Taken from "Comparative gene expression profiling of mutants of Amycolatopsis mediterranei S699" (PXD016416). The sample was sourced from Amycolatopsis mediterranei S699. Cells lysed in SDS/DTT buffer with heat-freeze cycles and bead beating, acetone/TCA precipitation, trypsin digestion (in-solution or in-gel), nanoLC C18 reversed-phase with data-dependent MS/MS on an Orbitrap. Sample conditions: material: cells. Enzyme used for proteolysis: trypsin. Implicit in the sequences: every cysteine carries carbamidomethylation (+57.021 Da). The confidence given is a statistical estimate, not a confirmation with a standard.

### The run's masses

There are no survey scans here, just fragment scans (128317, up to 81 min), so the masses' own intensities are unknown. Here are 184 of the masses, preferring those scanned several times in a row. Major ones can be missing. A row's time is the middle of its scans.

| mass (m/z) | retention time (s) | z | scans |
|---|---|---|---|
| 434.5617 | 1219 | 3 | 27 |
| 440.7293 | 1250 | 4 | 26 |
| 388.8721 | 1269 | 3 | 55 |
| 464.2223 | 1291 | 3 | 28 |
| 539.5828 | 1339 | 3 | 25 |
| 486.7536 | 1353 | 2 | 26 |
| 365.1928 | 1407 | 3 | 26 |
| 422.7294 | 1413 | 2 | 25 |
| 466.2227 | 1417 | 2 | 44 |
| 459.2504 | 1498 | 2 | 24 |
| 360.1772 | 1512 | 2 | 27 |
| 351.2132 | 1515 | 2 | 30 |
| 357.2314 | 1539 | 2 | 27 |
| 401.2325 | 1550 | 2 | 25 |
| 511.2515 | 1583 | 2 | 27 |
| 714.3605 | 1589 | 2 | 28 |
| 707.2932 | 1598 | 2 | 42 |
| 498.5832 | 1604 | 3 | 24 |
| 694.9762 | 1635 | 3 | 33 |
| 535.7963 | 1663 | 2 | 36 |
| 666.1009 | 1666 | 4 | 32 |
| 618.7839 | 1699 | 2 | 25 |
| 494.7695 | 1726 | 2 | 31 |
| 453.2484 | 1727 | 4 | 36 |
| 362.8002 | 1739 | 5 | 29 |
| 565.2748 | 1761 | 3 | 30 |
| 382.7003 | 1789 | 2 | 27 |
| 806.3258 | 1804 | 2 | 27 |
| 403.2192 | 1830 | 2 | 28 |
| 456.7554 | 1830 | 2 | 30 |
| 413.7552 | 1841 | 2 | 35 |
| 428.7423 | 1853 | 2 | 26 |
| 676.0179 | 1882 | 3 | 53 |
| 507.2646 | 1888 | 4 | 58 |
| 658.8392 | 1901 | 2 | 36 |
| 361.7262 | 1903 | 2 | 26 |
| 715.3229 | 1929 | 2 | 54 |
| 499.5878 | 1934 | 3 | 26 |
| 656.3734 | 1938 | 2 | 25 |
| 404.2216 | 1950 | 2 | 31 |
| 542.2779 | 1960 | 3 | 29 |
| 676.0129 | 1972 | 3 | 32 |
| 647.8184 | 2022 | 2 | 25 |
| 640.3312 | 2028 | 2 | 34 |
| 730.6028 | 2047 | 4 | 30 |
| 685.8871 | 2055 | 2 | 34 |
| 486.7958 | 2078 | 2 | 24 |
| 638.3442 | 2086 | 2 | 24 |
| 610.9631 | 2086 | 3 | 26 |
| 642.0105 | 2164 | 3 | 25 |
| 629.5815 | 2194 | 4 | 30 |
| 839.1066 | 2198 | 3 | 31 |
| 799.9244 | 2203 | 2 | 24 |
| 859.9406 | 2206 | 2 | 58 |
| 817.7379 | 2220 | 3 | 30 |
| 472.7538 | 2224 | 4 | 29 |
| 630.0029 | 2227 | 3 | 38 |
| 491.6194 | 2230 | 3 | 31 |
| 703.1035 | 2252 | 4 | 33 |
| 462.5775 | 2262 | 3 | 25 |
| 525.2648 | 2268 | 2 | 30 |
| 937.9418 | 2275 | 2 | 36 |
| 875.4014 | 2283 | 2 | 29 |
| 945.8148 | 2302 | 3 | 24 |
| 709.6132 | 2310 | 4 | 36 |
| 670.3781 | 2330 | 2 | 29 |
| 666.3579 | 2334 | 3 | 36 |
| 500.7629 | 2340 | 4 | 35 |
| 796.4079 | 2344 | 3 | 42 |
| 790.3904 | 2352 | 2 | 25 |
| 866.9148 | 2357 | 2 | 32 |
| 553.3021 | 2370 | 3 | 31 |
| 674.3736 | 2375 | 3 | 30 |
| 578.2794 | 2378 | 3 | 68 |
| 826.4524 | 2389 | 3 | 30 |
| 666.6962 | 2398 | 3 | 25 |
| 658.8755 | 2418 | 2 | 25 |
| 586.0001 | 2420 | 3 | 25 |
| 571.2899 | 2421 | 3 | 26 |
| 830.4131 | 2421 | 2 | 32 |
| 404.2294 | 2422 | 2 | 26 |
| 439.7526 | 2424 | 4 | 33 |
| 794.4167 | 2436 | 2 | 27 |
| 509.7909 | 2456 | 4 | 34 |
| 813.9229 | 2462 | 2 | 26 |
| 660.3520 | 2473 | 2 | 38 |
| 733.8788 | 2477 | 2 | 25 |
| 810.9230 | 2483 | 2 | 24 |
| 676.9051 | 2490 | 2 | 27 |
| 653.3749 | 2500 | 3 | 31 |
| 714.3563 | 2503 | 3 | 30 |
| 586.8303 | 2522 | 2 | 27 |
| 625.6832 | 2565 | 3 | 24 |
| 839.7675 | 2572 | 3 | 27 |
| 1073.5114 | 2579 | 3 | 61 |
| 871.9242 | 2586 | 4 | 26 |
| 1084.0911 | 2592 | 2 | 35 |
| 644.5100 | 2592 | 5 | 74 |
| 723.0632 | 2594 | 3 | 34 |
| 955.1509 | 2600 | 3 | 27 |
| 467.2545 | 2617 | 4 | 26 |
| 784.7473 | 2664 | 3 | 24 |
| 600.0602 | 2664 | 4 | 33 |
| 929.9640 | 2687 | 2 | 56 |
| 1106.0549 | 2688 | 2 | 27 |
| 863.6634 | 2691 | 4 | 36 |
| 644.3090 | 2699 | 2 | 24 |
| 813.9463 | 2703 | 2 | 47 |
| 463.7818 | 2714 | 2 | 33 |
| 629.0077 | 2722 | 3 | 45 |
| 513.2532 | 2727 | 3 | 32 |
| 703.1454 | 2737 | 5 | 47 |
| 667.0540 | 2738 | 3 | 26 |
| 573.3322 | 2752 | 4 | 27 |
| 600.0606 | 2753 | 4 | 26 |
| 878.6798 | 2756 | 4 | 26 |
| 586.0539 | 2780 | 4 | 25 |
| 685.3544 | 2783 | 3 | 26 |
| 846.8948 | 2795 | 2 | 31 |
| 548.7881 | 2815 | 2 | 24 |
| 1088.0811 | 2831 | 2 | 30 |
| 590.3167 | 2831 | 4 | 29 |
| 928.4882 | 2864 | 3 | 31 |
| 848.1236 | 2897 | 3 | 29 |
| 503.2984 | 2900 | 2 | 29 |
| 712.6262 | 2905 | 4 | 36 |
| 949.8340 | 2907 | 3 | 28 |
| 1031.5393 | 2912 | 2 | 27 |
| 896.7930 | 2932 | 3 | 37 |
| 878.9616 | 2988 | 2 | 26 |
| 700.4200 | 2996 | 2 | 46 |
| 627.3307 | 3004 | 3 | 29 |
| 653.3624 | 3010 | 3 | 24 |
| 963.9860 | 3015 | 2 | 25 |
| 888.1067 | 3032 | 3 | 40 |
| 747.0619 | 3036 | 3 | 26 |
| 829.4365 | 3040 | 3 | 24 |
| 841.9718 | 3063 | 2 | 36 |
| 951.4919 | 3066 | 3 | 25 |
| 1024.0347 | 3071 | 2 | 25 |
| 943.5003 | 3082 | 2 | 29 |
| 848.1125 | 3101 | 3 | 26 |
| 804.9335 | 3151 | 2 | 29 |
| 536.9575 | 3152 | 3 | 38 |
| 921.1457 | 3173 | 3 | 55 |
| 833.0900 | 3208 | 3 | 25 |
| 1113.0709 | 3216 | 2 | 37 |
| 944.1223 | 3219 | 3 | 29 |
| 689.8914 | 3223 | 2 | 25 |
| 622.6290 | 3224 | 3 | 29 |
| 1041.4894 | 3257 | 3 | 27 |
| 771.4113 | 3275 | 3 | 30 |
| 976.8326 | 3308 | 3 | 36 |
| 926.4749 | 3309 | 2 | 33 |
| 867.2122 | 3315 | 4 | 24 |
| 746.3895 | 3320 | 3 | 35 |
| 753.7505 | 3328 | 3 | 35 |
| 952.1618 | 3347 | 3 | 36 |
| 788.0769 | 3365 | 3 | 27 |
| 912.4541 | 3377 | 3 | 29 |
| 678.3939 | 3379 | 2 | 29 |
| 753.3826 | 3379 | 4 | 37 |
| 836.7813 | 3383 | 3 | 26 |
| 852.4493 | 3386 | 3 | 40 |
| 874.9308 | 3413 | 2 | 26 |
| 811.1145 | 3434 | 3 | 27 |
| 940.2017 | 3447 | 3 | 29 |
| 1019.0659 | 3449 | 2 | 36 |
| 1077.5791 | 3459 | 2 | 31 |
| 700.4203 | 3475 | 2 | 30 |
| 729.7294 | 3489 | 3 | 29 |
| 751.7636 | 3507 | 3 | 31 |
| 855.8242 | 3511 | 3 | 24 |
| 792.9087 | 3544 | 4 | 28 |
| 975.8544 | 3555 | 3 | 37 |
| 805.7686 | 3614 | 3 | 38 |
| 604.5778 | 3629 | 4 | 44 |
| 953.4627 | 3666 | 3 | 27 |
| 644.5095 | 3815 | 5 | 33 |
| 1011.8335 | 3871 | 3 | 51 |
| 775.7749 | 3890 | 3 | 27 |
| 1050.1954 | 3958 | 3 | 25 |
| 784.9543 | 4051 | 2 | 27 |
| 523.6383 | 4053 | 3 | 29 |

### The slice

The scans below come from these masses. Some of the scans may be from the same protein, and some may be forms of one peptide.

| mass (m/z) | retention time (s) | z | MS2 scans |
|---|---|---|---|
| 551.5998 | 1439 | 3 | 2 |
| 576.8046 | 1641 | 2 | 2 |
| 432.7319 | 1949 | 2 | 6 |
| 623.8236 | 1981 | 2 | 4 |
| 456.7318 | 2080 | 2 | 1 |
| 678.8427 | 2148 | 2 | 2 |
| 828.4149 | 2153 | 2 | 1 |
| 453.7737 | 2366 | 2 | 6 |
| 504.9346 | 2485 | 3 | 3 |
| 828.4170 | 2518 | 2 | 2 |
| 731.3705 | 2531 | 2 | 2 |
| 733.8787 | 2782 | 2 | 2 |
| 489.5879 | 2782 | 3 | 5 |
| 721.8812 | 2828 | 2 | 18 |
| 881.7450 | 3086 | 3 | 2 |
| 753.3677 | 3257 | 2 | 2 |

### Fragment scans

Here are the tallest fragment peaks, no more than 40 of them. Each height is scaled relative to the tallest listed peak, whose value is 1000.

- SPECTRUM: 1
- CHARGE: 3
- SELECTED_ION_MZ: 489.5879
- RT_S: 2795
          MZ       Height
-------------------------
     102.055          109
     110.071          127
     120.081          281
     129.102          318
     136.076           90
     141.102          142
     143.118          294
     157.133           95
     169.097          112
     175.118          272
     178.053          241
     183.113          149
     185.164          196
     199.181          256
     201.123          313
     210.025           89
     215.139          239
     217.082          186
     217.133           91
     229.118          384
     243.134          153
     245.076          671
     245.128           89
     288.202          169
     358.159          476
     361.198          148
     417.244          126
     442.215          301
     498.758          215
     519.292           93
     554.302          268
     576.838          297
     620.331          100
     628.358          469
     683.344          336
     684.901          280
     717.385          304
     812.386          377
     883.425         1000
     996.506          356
Identified fragments: 102.06 Imm-E | 110.07 Imm-H | 175.12 y1 | 201.12 a2 | 215.14 internal EL-28 | 217.08 internal DE-28 | 229.12 b2 | 243.13 internal EL | 245.08 internal DE | 288.20 y2 | 358.16 b3 | 417.24 y3 | 442.22 y7^2 | 498.76 y8^2 | 554.30 y4 | 683.34 y5 | 812.39 y6 | 883.43 y7 | 996.51 y8
Proposed peptide: IDELIAEEHELR
Match confidence: 0.99
Could also be: none
Source protein: DUF2630 domain-containing protein (RAM_13545, A0A9R0NV58)

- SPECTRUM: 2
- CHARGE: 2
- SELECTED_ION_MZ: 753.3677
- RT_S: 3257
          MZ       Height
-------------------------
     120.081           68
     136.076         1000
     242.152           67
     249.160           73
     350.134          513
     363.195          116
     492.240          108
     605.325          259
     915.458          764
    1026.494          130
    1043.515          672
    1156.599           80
Identified fragments: 120.08 Imm-F | 136.08 Imm-Y | 350.13 b3 | 363.20 y3 | 492.24 y4 | 605.33 y5 | 915.46 y7 | 1026.49 y8-17 | 1043.52 y8 | 1156.60 y9
Proposed peptide: ADYLQYFLESTR
Match confidence: 0.99
Could also be: none
Source protein: Glutathione hydrolase proenzyme (RAM_14045, A0A9R0NV79)

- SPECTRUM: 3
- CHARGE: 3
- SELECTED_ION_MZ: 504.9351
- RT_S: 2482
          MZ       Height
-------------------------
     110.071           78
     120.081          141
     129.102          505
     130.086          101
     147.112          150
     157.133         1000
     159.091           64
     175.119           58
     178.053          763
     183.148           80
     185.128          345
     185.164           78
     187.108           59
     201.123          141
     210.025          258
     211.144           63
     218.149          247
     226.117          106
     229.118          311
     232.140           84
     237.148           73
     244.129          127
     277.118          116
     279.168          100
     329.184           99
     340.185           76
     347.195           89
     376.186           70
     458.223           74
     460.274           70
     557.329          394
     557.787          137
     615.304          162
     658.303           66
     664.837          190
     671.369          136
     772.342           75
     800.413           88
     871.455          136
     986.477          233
Identified fragments: 175.12 y1 | 458.22 b5 | 800.41 y8
Proposed peptide: TGAEVAAIETGPAGIR
Match confidence: 0.35
Could also be: DSLDRLAARAPDGR - 0.10
More than one sequence is compatible with the scan.
Source protein: Zeta-phytoene desaturase (RAM_20785, A0A9R0NXW1), if the peptide is right

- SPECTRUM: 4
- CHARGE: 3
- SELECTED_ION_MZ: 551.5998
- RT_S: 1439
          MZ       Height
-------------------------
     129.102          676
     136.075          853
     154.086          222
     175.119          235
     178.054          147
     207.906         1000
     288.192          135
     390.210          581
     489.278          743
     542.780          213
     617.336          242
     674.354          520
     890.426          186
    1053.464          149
Identified fragments: 136.08 Imm-Y | 175.12 y1 | 390.21 y3 | 489.28 y4 | 617.34 y5 | 674.35 y6 | 890.43 y8
Proposed peptide: YTKPDGTDTGQVQSR
Match confidence: 0.90
Could also be: none
Source protein: RHS repeat-containing protein (RAM_10575, A0A9R0U7K1)

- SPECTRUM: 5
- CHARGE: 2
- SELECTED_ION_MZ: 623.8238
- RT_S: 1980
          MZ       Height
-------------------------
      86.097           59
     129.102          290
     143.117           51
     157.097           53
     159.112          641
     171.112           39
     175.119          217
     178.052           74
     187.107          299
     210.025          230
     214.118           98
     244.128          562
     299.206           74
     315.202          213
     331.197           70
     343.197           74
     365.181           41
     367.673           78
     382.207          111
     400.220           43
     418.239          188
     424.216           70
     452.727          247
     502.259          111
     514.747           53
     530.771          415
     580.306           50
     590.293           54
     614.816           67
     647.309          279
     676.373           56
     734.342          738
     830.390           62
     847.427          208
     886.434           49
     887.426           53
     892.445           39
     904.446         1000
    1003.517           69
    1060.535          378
Identified fragments: 86.10 Imm-L/I | 129.10 internal VG-28 | 143.12 internal GL-28 | 157.10 internal VG | 159.11 a2 | 171.11 internal GL | 175.12 y1 | 187.11 b2 | 214.12 internal GVG | 244.13 b3 | 315.20 a4 | 343.20 b4 | 367.67 y7^2 | 382.21 b5-18 | 400.22 b5 | 418.24 y3 | 424.22 y8^2 | 452.73 y9^2 | 502.26 y10^2 | 530.77 y11^2 | 580.31 y12^2 | 590.29 y5 | 614.82 parent-18^2 | 647.31 y6 | 734.34 y7 | 847.43 y8 | 886.43 y9-18 | 887.43 y9-17 | 904.45 y9 | 1003.52 y10 | 1060.54 y11
Proposed peptide: SVGVGLSGGDKDR
Match confidence: 0.99
Could also be: none
Source protein: DUF2630 domain-containing protein (RAM_13545, A0A9R0NV58)

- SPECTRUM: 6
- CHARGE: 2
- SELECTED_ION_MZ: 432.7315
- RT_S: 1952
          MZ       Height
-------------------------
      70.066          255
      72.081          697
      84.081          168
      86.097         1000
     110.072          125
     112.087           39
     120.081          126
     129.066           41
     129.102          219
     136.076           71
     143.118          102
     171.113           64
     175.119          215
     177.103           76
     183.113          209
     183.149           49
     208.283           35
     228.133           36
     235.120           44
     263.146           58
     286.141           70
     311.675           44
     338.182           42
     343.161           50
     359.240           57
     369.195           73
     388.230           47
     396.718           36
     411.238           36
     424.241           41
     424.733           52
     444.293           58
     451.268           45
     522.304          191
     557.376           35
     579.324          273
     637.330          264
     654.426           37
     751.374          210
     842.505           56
Identified fragments: 72.08 Imm-V | 86.10 Imm-L/I | 112.09 Imm-R-17 | 129.07 b2 | 136.08 Imm-Y | 175.12 y1 | 228.13 b3 | 286.14 internal VDA | 338.18 y2 | 343.16 b4 | 451.27 y3 | 522.30 y4 | 637.33 y5
Proposed peptide: AGVDALYR
Match confidence: 0.95
Could also be: LGGDLAYR - 0.05
More than one sequence is compatible with the scan.
Source protein: Glutathione hydrolase proenzyme (RAM_14045, A0A9R0NV79)

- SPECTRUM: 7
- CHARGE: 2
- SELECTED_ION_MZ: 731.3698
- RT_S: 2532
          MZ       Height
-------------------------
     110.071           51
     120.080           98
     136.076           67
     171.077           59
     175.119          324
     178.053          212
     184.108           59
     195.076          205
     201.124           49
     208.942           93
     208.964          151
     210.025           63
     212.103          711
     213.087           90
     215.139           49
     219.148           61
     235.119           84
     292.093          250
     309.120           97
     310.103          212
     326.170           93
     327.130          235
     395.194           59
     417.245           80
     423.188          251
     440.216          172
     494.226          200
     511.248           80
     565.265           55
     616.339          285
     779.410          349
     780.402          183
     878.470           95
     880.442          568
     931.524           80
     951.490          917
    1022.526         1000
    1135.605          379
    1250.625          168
Identified fragments: 136.08 Imm-Y | 175.12 y1 | 184.11 a2 | 195.08 b2-17 | 212.10 b2 | 213.09 internal PD | 309.12 b3-18 | 310.10 b3-17 | 326.17 internal PDL | 327.13 b3 | 417.25 y3 | 423.19 b4-17 | 440.22 b4 | 494.23 b5-17 | 511.25 b5 | 565.27 b6-17 | 616.34 y5 | 779.41 y6 | 880.44 y7 | 951.49 y8 | 1022.53 y9 | 1135.61 y10 | 1250.63 y11
Proposed peptide: NPDLAATYAQLER
Match confidence: 0.99
Could also be: none
Source protein: Glutathione hydrolase proenzyme (RAM_14045, A0A9R0NV79)

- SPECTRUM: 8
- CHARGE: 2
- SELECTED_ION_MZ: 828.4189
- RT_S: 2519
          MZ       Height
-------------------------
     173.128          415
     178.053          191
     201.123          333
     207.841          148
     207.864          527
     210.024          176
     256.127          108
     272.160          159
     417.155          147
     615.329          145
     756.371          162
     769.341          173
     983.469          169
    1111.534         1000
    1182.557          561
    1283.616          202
Identified fragments: 173.13 a2 | 201.12 b2 | 272.16 b3 | 769.34 y6 | 983.47 y8 | 1111.53 y10 | 1182.56 y11 | 1283.62 y12
Proposed peptide: TVATTAGATLTNSYER
Match confidence: 0.90
Could also be: none
Source protein: RHS repeat-containing protein (RAM_10575, A0A9R0U7K1)

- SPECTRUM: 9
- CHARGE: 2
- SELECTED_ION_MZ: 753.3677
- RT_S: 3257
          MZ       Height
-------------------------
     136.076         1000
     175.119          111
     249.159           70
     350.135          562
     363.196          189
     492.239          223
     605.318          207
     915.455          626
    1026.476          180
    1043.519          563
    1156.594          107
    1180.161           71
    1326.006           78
The same precursor as scan 2 and at about the same time. Shared peaks include that scan's b3, y3, y4, y5, y7, y8 and y9.
Identified fragments: 136.08 Imm-Y | 175.12 y1 | 350.14 b3 | 363.20 y3 | 492.24 y4 | 605.32 y5 | 915.46 y7 | 1026.48 y8-17 | 1043.52 y8 | 1156.59 y9
Proposed peptide: ADYLQYFLESTR
Match confidence: 0.99
Could also be: none
Source protein: Glutathione hydrolase proenzyme (RAM_14045, A0A9R0NV79)

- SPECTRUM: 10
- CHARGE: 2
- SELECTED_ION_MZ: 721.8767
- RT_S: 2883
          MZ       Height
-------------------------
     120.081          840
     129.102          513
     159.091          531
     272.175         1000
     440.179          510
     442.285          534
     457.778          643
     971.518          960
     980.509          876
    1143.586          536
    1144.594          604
Identified fragments: 120.08 Imm-F | 159.09 Imm-W | 272.18 a2 | 442.29 y4 | 971.52 y9 | 1143.59 y11 | 1144.59 y11+i
Proposed peptide: WIGDPAFVDVPAR
Match confidence: 0.90
Could also be: none
Source protein: Glutathione hydrolase proenzyme (RAM_14045, A0A9R0NV79)

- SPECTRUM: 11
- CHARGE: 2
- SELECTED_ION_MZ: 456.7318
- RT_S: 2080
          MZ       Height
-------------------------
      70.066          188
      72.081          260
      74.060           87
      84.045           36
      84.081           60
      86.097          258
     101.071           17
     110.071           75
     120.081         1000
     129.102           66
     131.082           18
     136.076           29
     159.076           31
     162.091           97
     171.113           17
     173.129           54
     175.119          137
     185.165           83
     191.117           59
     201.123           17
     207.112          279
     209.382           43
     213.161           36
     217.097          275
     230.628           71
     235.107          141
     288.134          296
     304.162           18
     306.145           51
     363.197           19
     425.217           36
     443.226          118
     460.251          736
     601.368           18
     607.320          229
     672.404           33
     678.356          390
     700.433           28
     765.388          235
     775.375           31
Identified fragments: 70.07 Imm-P | 74.06 Imm-T | 120.08 Imm-F | 131.08 internal SA-28 | 159.08 internal SA | 175.12 y1 | 207.11 a2 | 217.10 b2-18 | 230.63 y4^2 | 235.11 b2 | 288.13 b3-18 | 304.16 y5^2 | 306.15 b3 | 363.20 y3 | 443.23 y4-17 | 460.25 y4 | 607.32 y5 | 678.36 y6 | 765.39 y7
Proposed peptide: FSAFPSTR
Match confidence: 0.99
Could also be: none
Source protein: Glutathione hydrolase proenzyme (RAM_14045, A0A9R0NV79)

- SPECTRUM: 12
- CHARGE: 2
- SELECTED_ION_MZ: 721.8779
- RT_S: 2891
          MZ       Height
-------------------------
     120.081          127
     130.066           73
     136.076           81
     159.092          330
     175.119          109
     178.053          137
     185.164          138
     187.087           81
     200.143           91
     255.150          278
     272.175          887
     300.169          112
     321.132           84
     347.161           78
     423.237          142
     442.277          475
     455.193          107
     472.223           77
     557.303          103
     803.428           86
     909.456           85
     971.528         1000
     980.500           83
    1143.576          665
Same precursor as scan 10 and at about the same time. Shared peaks include scan 10's y4, y9 and y11.
Identified fragments: 120.08 Imm-F | 159.09 Imm-W | 175.12 y1 | 272.18 a2 | 300.17 b2 | 442.28 y4 | 472.22 b4 | 557.30 y5 | 803.43 y7 | 971.53 y9 | 1143.58 y11
Proposed peptide: WIGDPAFVDVPAR
Match confidence: 0.99
Could also be: none
Source protein: Glutathione hydrolase proenzyme (RAM_14045, A0A9R0NV79)

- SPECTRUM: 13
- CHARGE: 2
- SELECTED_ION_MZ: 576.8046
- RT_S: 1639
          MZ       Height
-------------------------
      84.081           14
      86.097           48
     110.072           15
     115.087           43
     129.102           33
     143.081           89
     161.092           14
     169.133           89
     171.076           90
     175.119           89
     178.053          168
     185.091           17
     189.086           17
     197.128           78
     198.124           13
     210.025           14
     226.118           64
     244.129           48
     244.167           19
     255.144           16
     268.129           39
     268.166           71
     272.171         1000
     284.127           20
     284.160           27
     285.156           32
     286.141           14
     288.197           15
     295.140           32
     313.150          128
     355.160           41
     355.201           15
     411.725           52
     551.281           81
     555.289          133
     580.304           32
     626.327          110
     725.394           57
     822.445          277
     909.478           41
Identified fragments: 115.09 a2 | 143.08 b2 | 161.09 internal TS-28 | 169.13 internal PV-28 | 171.08 internal TS-18 | 175.12 y1 | 185.09 internal SP | 189.09 internal TS | 197.13 internal PV | 226.12 b3-18 | 244.13 b3 | 255.14 y2-17 | 268.13 internal TSP-18 | 268.17 internal PVA | 272.17 y2 | 284.16 internal SPV | 286.14 internal TSP | 313.15 b4-18 | 355.16 internal APAD | 411.73 y8^2 | 551.28 internal PVAPAD | 555.29 y5 | 580.30 b7-18 | 626.33 y6 | 725.39 y7 | 822.45 y8 | 909.48 y9
Proposed peptide: AATSPVAPADPR
Match confidence: 0.99
Could also be: none
Source protein: Glutathione hydrolase proenzyme (RAM_14045, A0A9R0NV79)

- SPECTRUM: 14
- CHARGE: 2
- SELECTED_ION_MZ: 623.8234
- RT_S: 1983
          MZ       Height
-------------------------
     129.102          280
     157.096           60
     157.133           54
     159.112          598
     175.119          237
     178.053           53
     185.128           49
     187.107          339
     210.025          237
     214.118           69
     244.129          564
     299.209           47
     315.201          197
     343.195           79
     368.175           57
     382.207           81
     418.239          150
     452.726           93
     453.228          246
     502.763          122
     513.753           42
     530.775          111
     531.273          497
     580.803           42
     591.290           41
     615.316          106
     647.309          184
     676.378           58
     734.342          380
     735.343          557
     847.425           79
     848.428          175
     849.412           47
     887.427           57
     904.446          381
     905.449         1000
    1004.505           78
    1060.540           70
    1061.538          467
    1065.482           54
Same precursor as scan 5 and at about the same time. Shared peaks include that scan's y3, y6, y7, y8, y9, y9^2, y11 and y11^2.
Identified fragments: 129.10 internal VG-28 | 157.10 internal VG | 159.11 a2 | 175.12 y1 | 187.11 b2 | 214.12 internal GVG | 244.13 b3 | 315.20 a4 | 343.20 b4 | 382.21 b5-18 | 418.24 y3 | 452.73 y9^2 | 530.78 y11^2 | 647.31 y6 | 734.34 y7 | 847.43 y8 | 887.43 y9-17 | 904.45 y9 | 1060.54 y11
Proposed peptide: SVGVGLSGGDKDR
Match confidence: 0.99
Could also be: none
Source protein: DUF2630 domain-containing protein (RAM_13545, A0A9R0NV58)

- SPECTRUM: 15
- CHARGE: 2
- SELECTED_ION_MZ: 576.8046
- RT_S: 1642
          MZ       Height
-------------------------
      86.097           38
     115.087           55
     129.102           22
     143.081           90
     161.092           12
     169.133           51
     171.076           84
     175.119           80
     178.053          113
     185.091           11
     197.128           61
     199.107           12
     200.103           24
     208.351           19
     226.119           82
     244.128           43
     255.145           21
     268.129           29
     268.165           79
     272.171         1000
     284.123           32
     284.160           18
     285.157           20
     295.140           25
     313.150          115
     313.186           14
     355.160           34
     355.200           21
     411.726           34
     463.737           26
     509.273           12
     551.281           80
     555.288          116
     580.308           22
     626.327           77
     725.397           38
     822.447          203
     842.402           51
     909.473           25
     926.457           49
Same precursor as scan 13 and at about the same time. The peaks in common include that scan's y1, y2, y5, y6, y7, y8, y8^2 and y9.
Identified fragments: 115.09 a2 | 143.08 b2 | 169.13 internal PV-28 | 175.12 y1 | 185.09 internal SP | 197.13 internal PV | 226.12 b3-18 | 244.13 b3 | 255.15 y2-17 | 268.17 internal PVA | 272.17 y2 | 284.12 internal PAD | 284.16 internal SPV | 313.15 b4-18 | 355.16 internal APAD | 355.20 internal SPVA | 411.73 y8^2 | 509.27 b6-18 | 551.28 internal PVAPAD | 555.29 y5 | 580.31 b7-18 | 626.33 y6 | 725.40 y7 | 822.45 y8 | 909.47 y9
Proposed peptide: AATSPVAPADPR
Match confidence: 0.99
Could also be: none
Source protein: Glutathione hydrolase proenzyme (RAM_14045, A0A9R0NV79)

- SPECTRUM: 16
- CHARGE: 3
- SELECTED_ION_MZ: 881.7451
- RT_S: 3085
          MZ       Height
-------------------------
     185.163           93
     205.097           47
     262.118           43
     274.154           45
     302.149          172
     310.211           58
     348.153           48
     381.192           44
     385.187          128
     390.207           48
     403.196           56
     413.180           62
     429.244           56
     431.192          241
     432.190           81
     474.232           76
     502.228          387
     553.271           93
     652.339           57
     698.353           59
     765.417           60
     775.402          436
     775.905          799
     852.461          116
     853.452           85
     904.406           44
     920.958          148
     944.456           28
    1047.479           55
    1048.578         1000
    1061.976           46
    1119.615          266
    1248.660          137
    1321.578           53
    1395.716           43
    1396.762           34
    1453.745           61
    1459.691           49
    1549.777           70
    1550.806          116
Identified fragments: no ion series assigned
Proposed peptide: none found
Several fragments fit a peptide of similar m/z: LVPGFEAPVSLVYSQR, 2+, precursor 881.48. Ions: 310.21 b3 | 390.21 y3 | 553.27 y4 | 652.34 y5 | 852.46 y7 | 1048.58 y9 | 1119.62 y10 | 1248.66 y11

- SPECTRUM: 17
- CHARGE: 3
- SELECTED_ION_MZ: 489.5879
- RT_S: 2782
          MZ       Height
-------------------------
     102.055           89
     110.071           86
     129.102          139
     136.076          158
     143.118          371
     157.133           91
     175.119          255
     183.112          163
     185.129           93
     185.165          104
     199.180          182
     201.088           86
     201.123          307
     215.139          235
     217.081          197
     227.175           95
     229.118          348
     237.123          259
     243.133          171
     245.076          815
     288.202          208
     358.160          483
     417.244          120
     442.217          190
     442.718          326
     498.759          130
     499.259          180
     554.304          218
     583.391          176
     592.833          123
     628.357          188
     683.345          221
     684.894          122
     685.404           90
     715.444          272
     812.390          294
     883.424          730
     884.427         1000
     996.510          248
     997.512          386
The same precursor as scan 1 and at about the same time. Recurring here: that scan's y3, y4, y5, y6, y7, y7^2, y8 and y8^2.
Identified fragments: 102.06 Imm-E | 110.07 Imm-H | 175.12 y1 | 201.12 a2 | 229.12 b2 | 288.20 y2 | 358.16 b3 | 417.24 y3 | 442.22 y7^2 | 498.76 y8^2 | 554.30 y4 | 683.35 y5 | 812.39 y6 | 883.42 y7 | 996.51 y8
Proposed peptide: IDELIAEEHELR
Match confidence: 0.99
Could also be: none
Source protein: DUF2630 domain-containing protein (RAM_13545, A0A9R0NV58)

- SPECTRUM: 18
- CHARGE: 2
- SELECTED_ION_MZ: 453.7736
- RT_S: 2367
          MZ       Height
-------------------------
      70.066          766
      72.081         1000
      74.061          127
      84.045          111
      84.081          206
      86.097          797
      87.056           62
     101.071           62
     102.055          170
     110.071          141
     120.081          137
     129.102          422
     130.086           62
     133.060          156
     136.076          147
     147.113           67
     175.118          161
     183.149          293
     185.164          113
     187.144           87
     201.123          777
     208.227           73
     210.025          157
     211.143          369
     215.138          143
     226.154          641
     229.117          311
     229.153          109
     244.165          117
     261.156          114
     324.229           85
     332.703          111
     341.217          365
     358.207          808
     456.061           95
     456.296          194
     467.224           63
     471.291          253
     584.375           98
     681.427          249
Identified fragments: no ion series assigned
Proposed peptide: no reliable match

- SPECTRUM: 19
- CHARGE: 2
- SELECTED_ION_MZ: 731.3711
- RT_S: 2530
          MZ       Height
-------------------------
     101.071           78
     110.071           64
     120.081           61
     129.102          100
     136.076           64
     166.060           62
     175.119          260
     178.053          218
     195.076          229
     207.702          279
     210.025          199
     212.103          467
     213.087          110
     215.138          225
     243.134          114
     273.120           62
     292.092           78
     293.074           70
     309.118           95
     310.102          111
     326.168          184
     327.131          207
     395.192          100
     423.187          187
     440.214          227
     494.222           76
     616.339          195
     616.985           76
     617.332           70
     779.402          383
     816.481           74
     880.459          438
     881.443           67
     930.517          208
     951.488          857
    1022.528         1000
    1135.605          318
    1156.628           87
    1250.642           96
Same precursor as scan 7 and at about the same time. The peaks in common include scan 7's y1, y5, y6, y7, y8, y9, y10 and y11.
Identified fragments: 101.07 Imm-Q | 136.08 Imm-Y | 175.12 y1 | 195.08 b2-17 | 212.10 b2 | 213.09 internal PD | 215.14 internal LE-28 | 243.13 internal LE | 309.12 b3-18 | 310.10 b3-17 | 326.17 internal PDL | 327.13 b3 | 423.19 b4-17 | 440.21 b4 | 494.22 b5-17 | 616.34 y5 | 779.40 y6 | 880.46 y7 | 951.49 y8 | 1022.53 y9 | 1135.61 y10 | 1250.64 y11
Proposed peptide: NPDLAATYAQLER
Match confidence: 0.99
Could also be: none
Source protein: Glutathione hydrolase proenzyme (RAM_14045, A0A9R0NV79)

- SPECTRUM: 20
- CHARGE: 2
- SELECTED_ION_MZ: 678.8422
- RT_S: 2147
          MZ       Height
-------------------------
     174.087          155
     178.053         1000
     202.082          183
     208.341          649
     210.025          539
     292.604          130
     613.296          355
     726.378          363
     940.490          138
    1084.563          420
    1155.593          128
Identified fragments: 174.09 a2 | 202.08 b2 | 613.30 y5 | 726.38 y6 | 1084.56 y10 | 1155.59 y11
Proposed peptide: NSAGSTLLSTSYR
Match confidence: 0.90
Could also be: none
Source protein: RHS repeat-containing protein (RAM_10575, A0A9R0U7K1)

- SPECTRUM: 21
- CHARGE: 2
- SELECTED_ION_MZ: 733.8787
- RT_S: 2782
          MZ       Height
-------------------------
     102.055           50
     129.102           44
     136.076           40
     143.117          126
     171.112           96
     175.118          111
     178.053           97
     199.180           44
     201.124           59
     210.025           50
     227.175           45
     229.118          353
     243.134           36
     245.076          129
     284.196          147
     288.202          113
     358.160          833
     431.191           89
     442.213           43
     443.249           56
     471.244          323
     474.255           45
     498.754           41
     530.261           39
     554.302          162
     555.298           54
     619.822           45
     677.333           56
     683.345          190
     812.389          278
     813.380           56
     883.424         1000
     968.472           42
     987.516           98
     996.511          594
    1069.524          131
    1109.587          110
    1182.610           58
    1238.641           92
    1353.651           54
Same neutral mass as scan 1, in a different charge state and at about the same time. Shared peaks include scan 1's y2, y4, y5, y6, y7, y7^2, y8 and y8^2.
Identified fragments: 102.06 Imm-E | 175.12 y1 | 199.18 internal LI-28 | 201.12 a2 | 227.18 internal LI | 229.12 b2 | 243.13 internal EL | 245.08 internal DE | 288.20 y2 | 358.16 b3 | 442.21 y7^2 | 443.25 a4 | 471.24 b4 | 498.75 y8^2 | 554.30 y4 | 555.30 y9^2 | 619.82 y10^2 | 677.33 y11^2 | 683.35 y5 | 812.39 y6 | 883.42 y7 | 996.51 y8 | 1109.59 y9 | 1238.64 y10 | 1353.65 y11
Proposed peptide: IDELIAEEHELR
Match confidence: 0.99
Could also be: none
Source protein: DUF2630 domain-containing protein (RAM_13545, A0A9R0NV58)

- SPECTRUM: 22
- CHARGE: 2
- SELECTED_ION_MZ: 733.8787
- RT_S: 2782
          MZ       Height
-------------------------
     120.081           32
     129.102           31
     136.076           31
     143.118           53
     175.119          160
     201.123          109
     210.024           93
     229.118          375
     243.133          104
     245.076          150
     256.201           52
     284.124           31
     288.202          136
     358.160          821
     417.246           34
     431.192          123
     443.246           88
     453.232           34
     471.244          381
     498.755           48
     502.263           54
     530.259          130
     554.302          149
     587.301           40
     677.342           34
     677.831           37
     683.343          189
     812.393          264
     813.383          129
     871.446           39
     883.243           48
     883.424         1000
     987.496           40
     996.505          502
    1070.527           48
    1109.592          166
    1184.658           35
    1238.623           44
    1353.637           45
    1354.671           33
Same precursor as scan 21 and at about the same time. The peaks in common include scan 21's y5, y6, y7, y8, y8^2, y9, y10 and y11^2.
Identified fragments: 175.12 y1 | 201.12 a2 | 229.12 b2 | 243.13 internal EL | 245.08 internal DE | 288.20 y2 | 358.16 b3 | 417.25 y3 | 443.25 a4 | 453.23 b4-18 | 471.24 b4 | 498.76 y8^2 | 554.30 y4 | 677.34 y11^2 | 683.34 y5 | 812.39 y6 | 883.42 y7 | 996.51 y8 | 1109.59 y9 | 1238.62 y10
Proposed peptide: IDELIAEEHELR
Match confidence: 0.99
Could also be: none
Source protein: DUF2630 domain-containing protein (RAM_13545, A0A9R0NV58)

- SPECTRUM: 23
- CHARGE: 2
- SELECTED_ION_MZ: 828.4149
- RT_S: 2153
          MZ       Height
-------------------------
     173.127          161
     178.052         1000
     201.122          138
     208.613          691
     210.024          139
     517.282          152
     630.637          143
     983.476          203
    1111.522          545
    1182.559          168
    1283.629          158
The same precursor as scan 8, but 6 min earlier. Shared peaks include that scan's b2, y8, y10, y11 and y12.
Identified fragments: 173.13 a2 | 201.12 b2 | 983.48 y8 | 1111.52 y10 | 1182.56 y11 | 1283.63 y12
Proposed peptide: TVATTAGATLTNSYER
Match confidence: 0.90
Could also be: none
Source protein: RHS repeat-containing protein (RAM_10575, A0A9R0U7K1)

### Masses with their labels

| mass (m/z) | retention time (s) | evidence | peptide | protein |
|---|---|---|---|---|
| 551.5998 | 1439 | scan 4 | YTKPDGTDTGQVQSR | RHS repeat-containing protein (A0A9R0U7K1) |
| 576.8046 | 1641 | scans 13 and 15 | AATSPVAPADPR | Glutathione hydrolase proenzyme (A0A9R0NV79) |
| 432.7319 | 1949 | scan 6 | AGVDALYR | Glutathione hydrolase proenzyme (A0A9R0NV79) |
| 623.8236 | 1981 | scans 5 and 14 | SVGVGLSGGDKDR | DUF2630 domain-containing protein (A0A9R0NV58) |
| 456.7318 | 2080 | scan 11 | FSAFPSTR | Glutathione hydrolase proenzyme (A0A9R0NV79) |
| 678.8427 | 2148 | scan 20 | NSAGSTLLSTSYR | RHS repeat-containing protein (A0A9R0U7K1) |
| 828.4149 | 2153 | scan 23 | TVATTAGATLTNSYER | RHS repeat-containing protein (A0A9R0U7K1) |
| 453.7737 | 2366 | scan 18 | no label | - |
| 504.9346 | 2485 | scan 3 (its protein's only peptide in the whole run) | TGAEVAAIETGPAGIR (only a guess) | Zeta-phytoene desaturase (A0A9R0NXW1), if the peptide is right (rests on one peptide) |
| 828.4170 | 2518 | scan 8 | TVATTAGATLTNSYER | RHS repeat-containing protein (A0A9R0U7K1) |
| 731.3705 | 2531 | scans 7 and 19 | NPDLAATYAQLER | Glutathione hydrolase proenzyme (A0A9R0NV79) |
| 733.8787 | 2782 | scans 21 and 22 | IDELIAEEHELR | DUF2630 domain-containing protein (A0A9R0NV58) |
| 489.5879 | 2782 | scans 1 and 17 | IDELIAEEHELR | DUF2630 domain-containing protein (A0A9R0NV58) |
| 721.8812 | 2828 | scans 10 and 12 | WIGDPAFVDVPAR | Glutathione hydrolase proenzyme (A0A9R0NV79) |
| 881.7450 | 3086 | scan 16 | no label | - |
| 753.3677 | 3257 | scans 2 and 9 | ADYLQYFLESTR | Glutathione hydrolase proenzyme (A0A9R0NV79) |

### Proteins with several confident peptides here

- Scans 1, 5, 14, 17, 21 and 22: 2 peptides of DUF2630 domain-containing protein (RAM_13545, A0A9R0NV58). These scans cover residues 10-21 and 24-36 of its 80 residues.
- Scans 2, 6, 7, 9, 10, 11, 12, 13, 15 and 19: 6 peptides of Glutathione hydrolase proenzyme (RAM_14045, A0A9R0NV79). These scans cover residues 193-200, 218-238, 323-334, 343-355 and 375-386 of its 598 residues.
- Scans 4, 8, 20 and 23: 3 peptides of RHS repeat-containing protein (RAM_10575, A0A9R0U7K1). These scans cover residues 566-581 and 677-704 of its 1059 residues.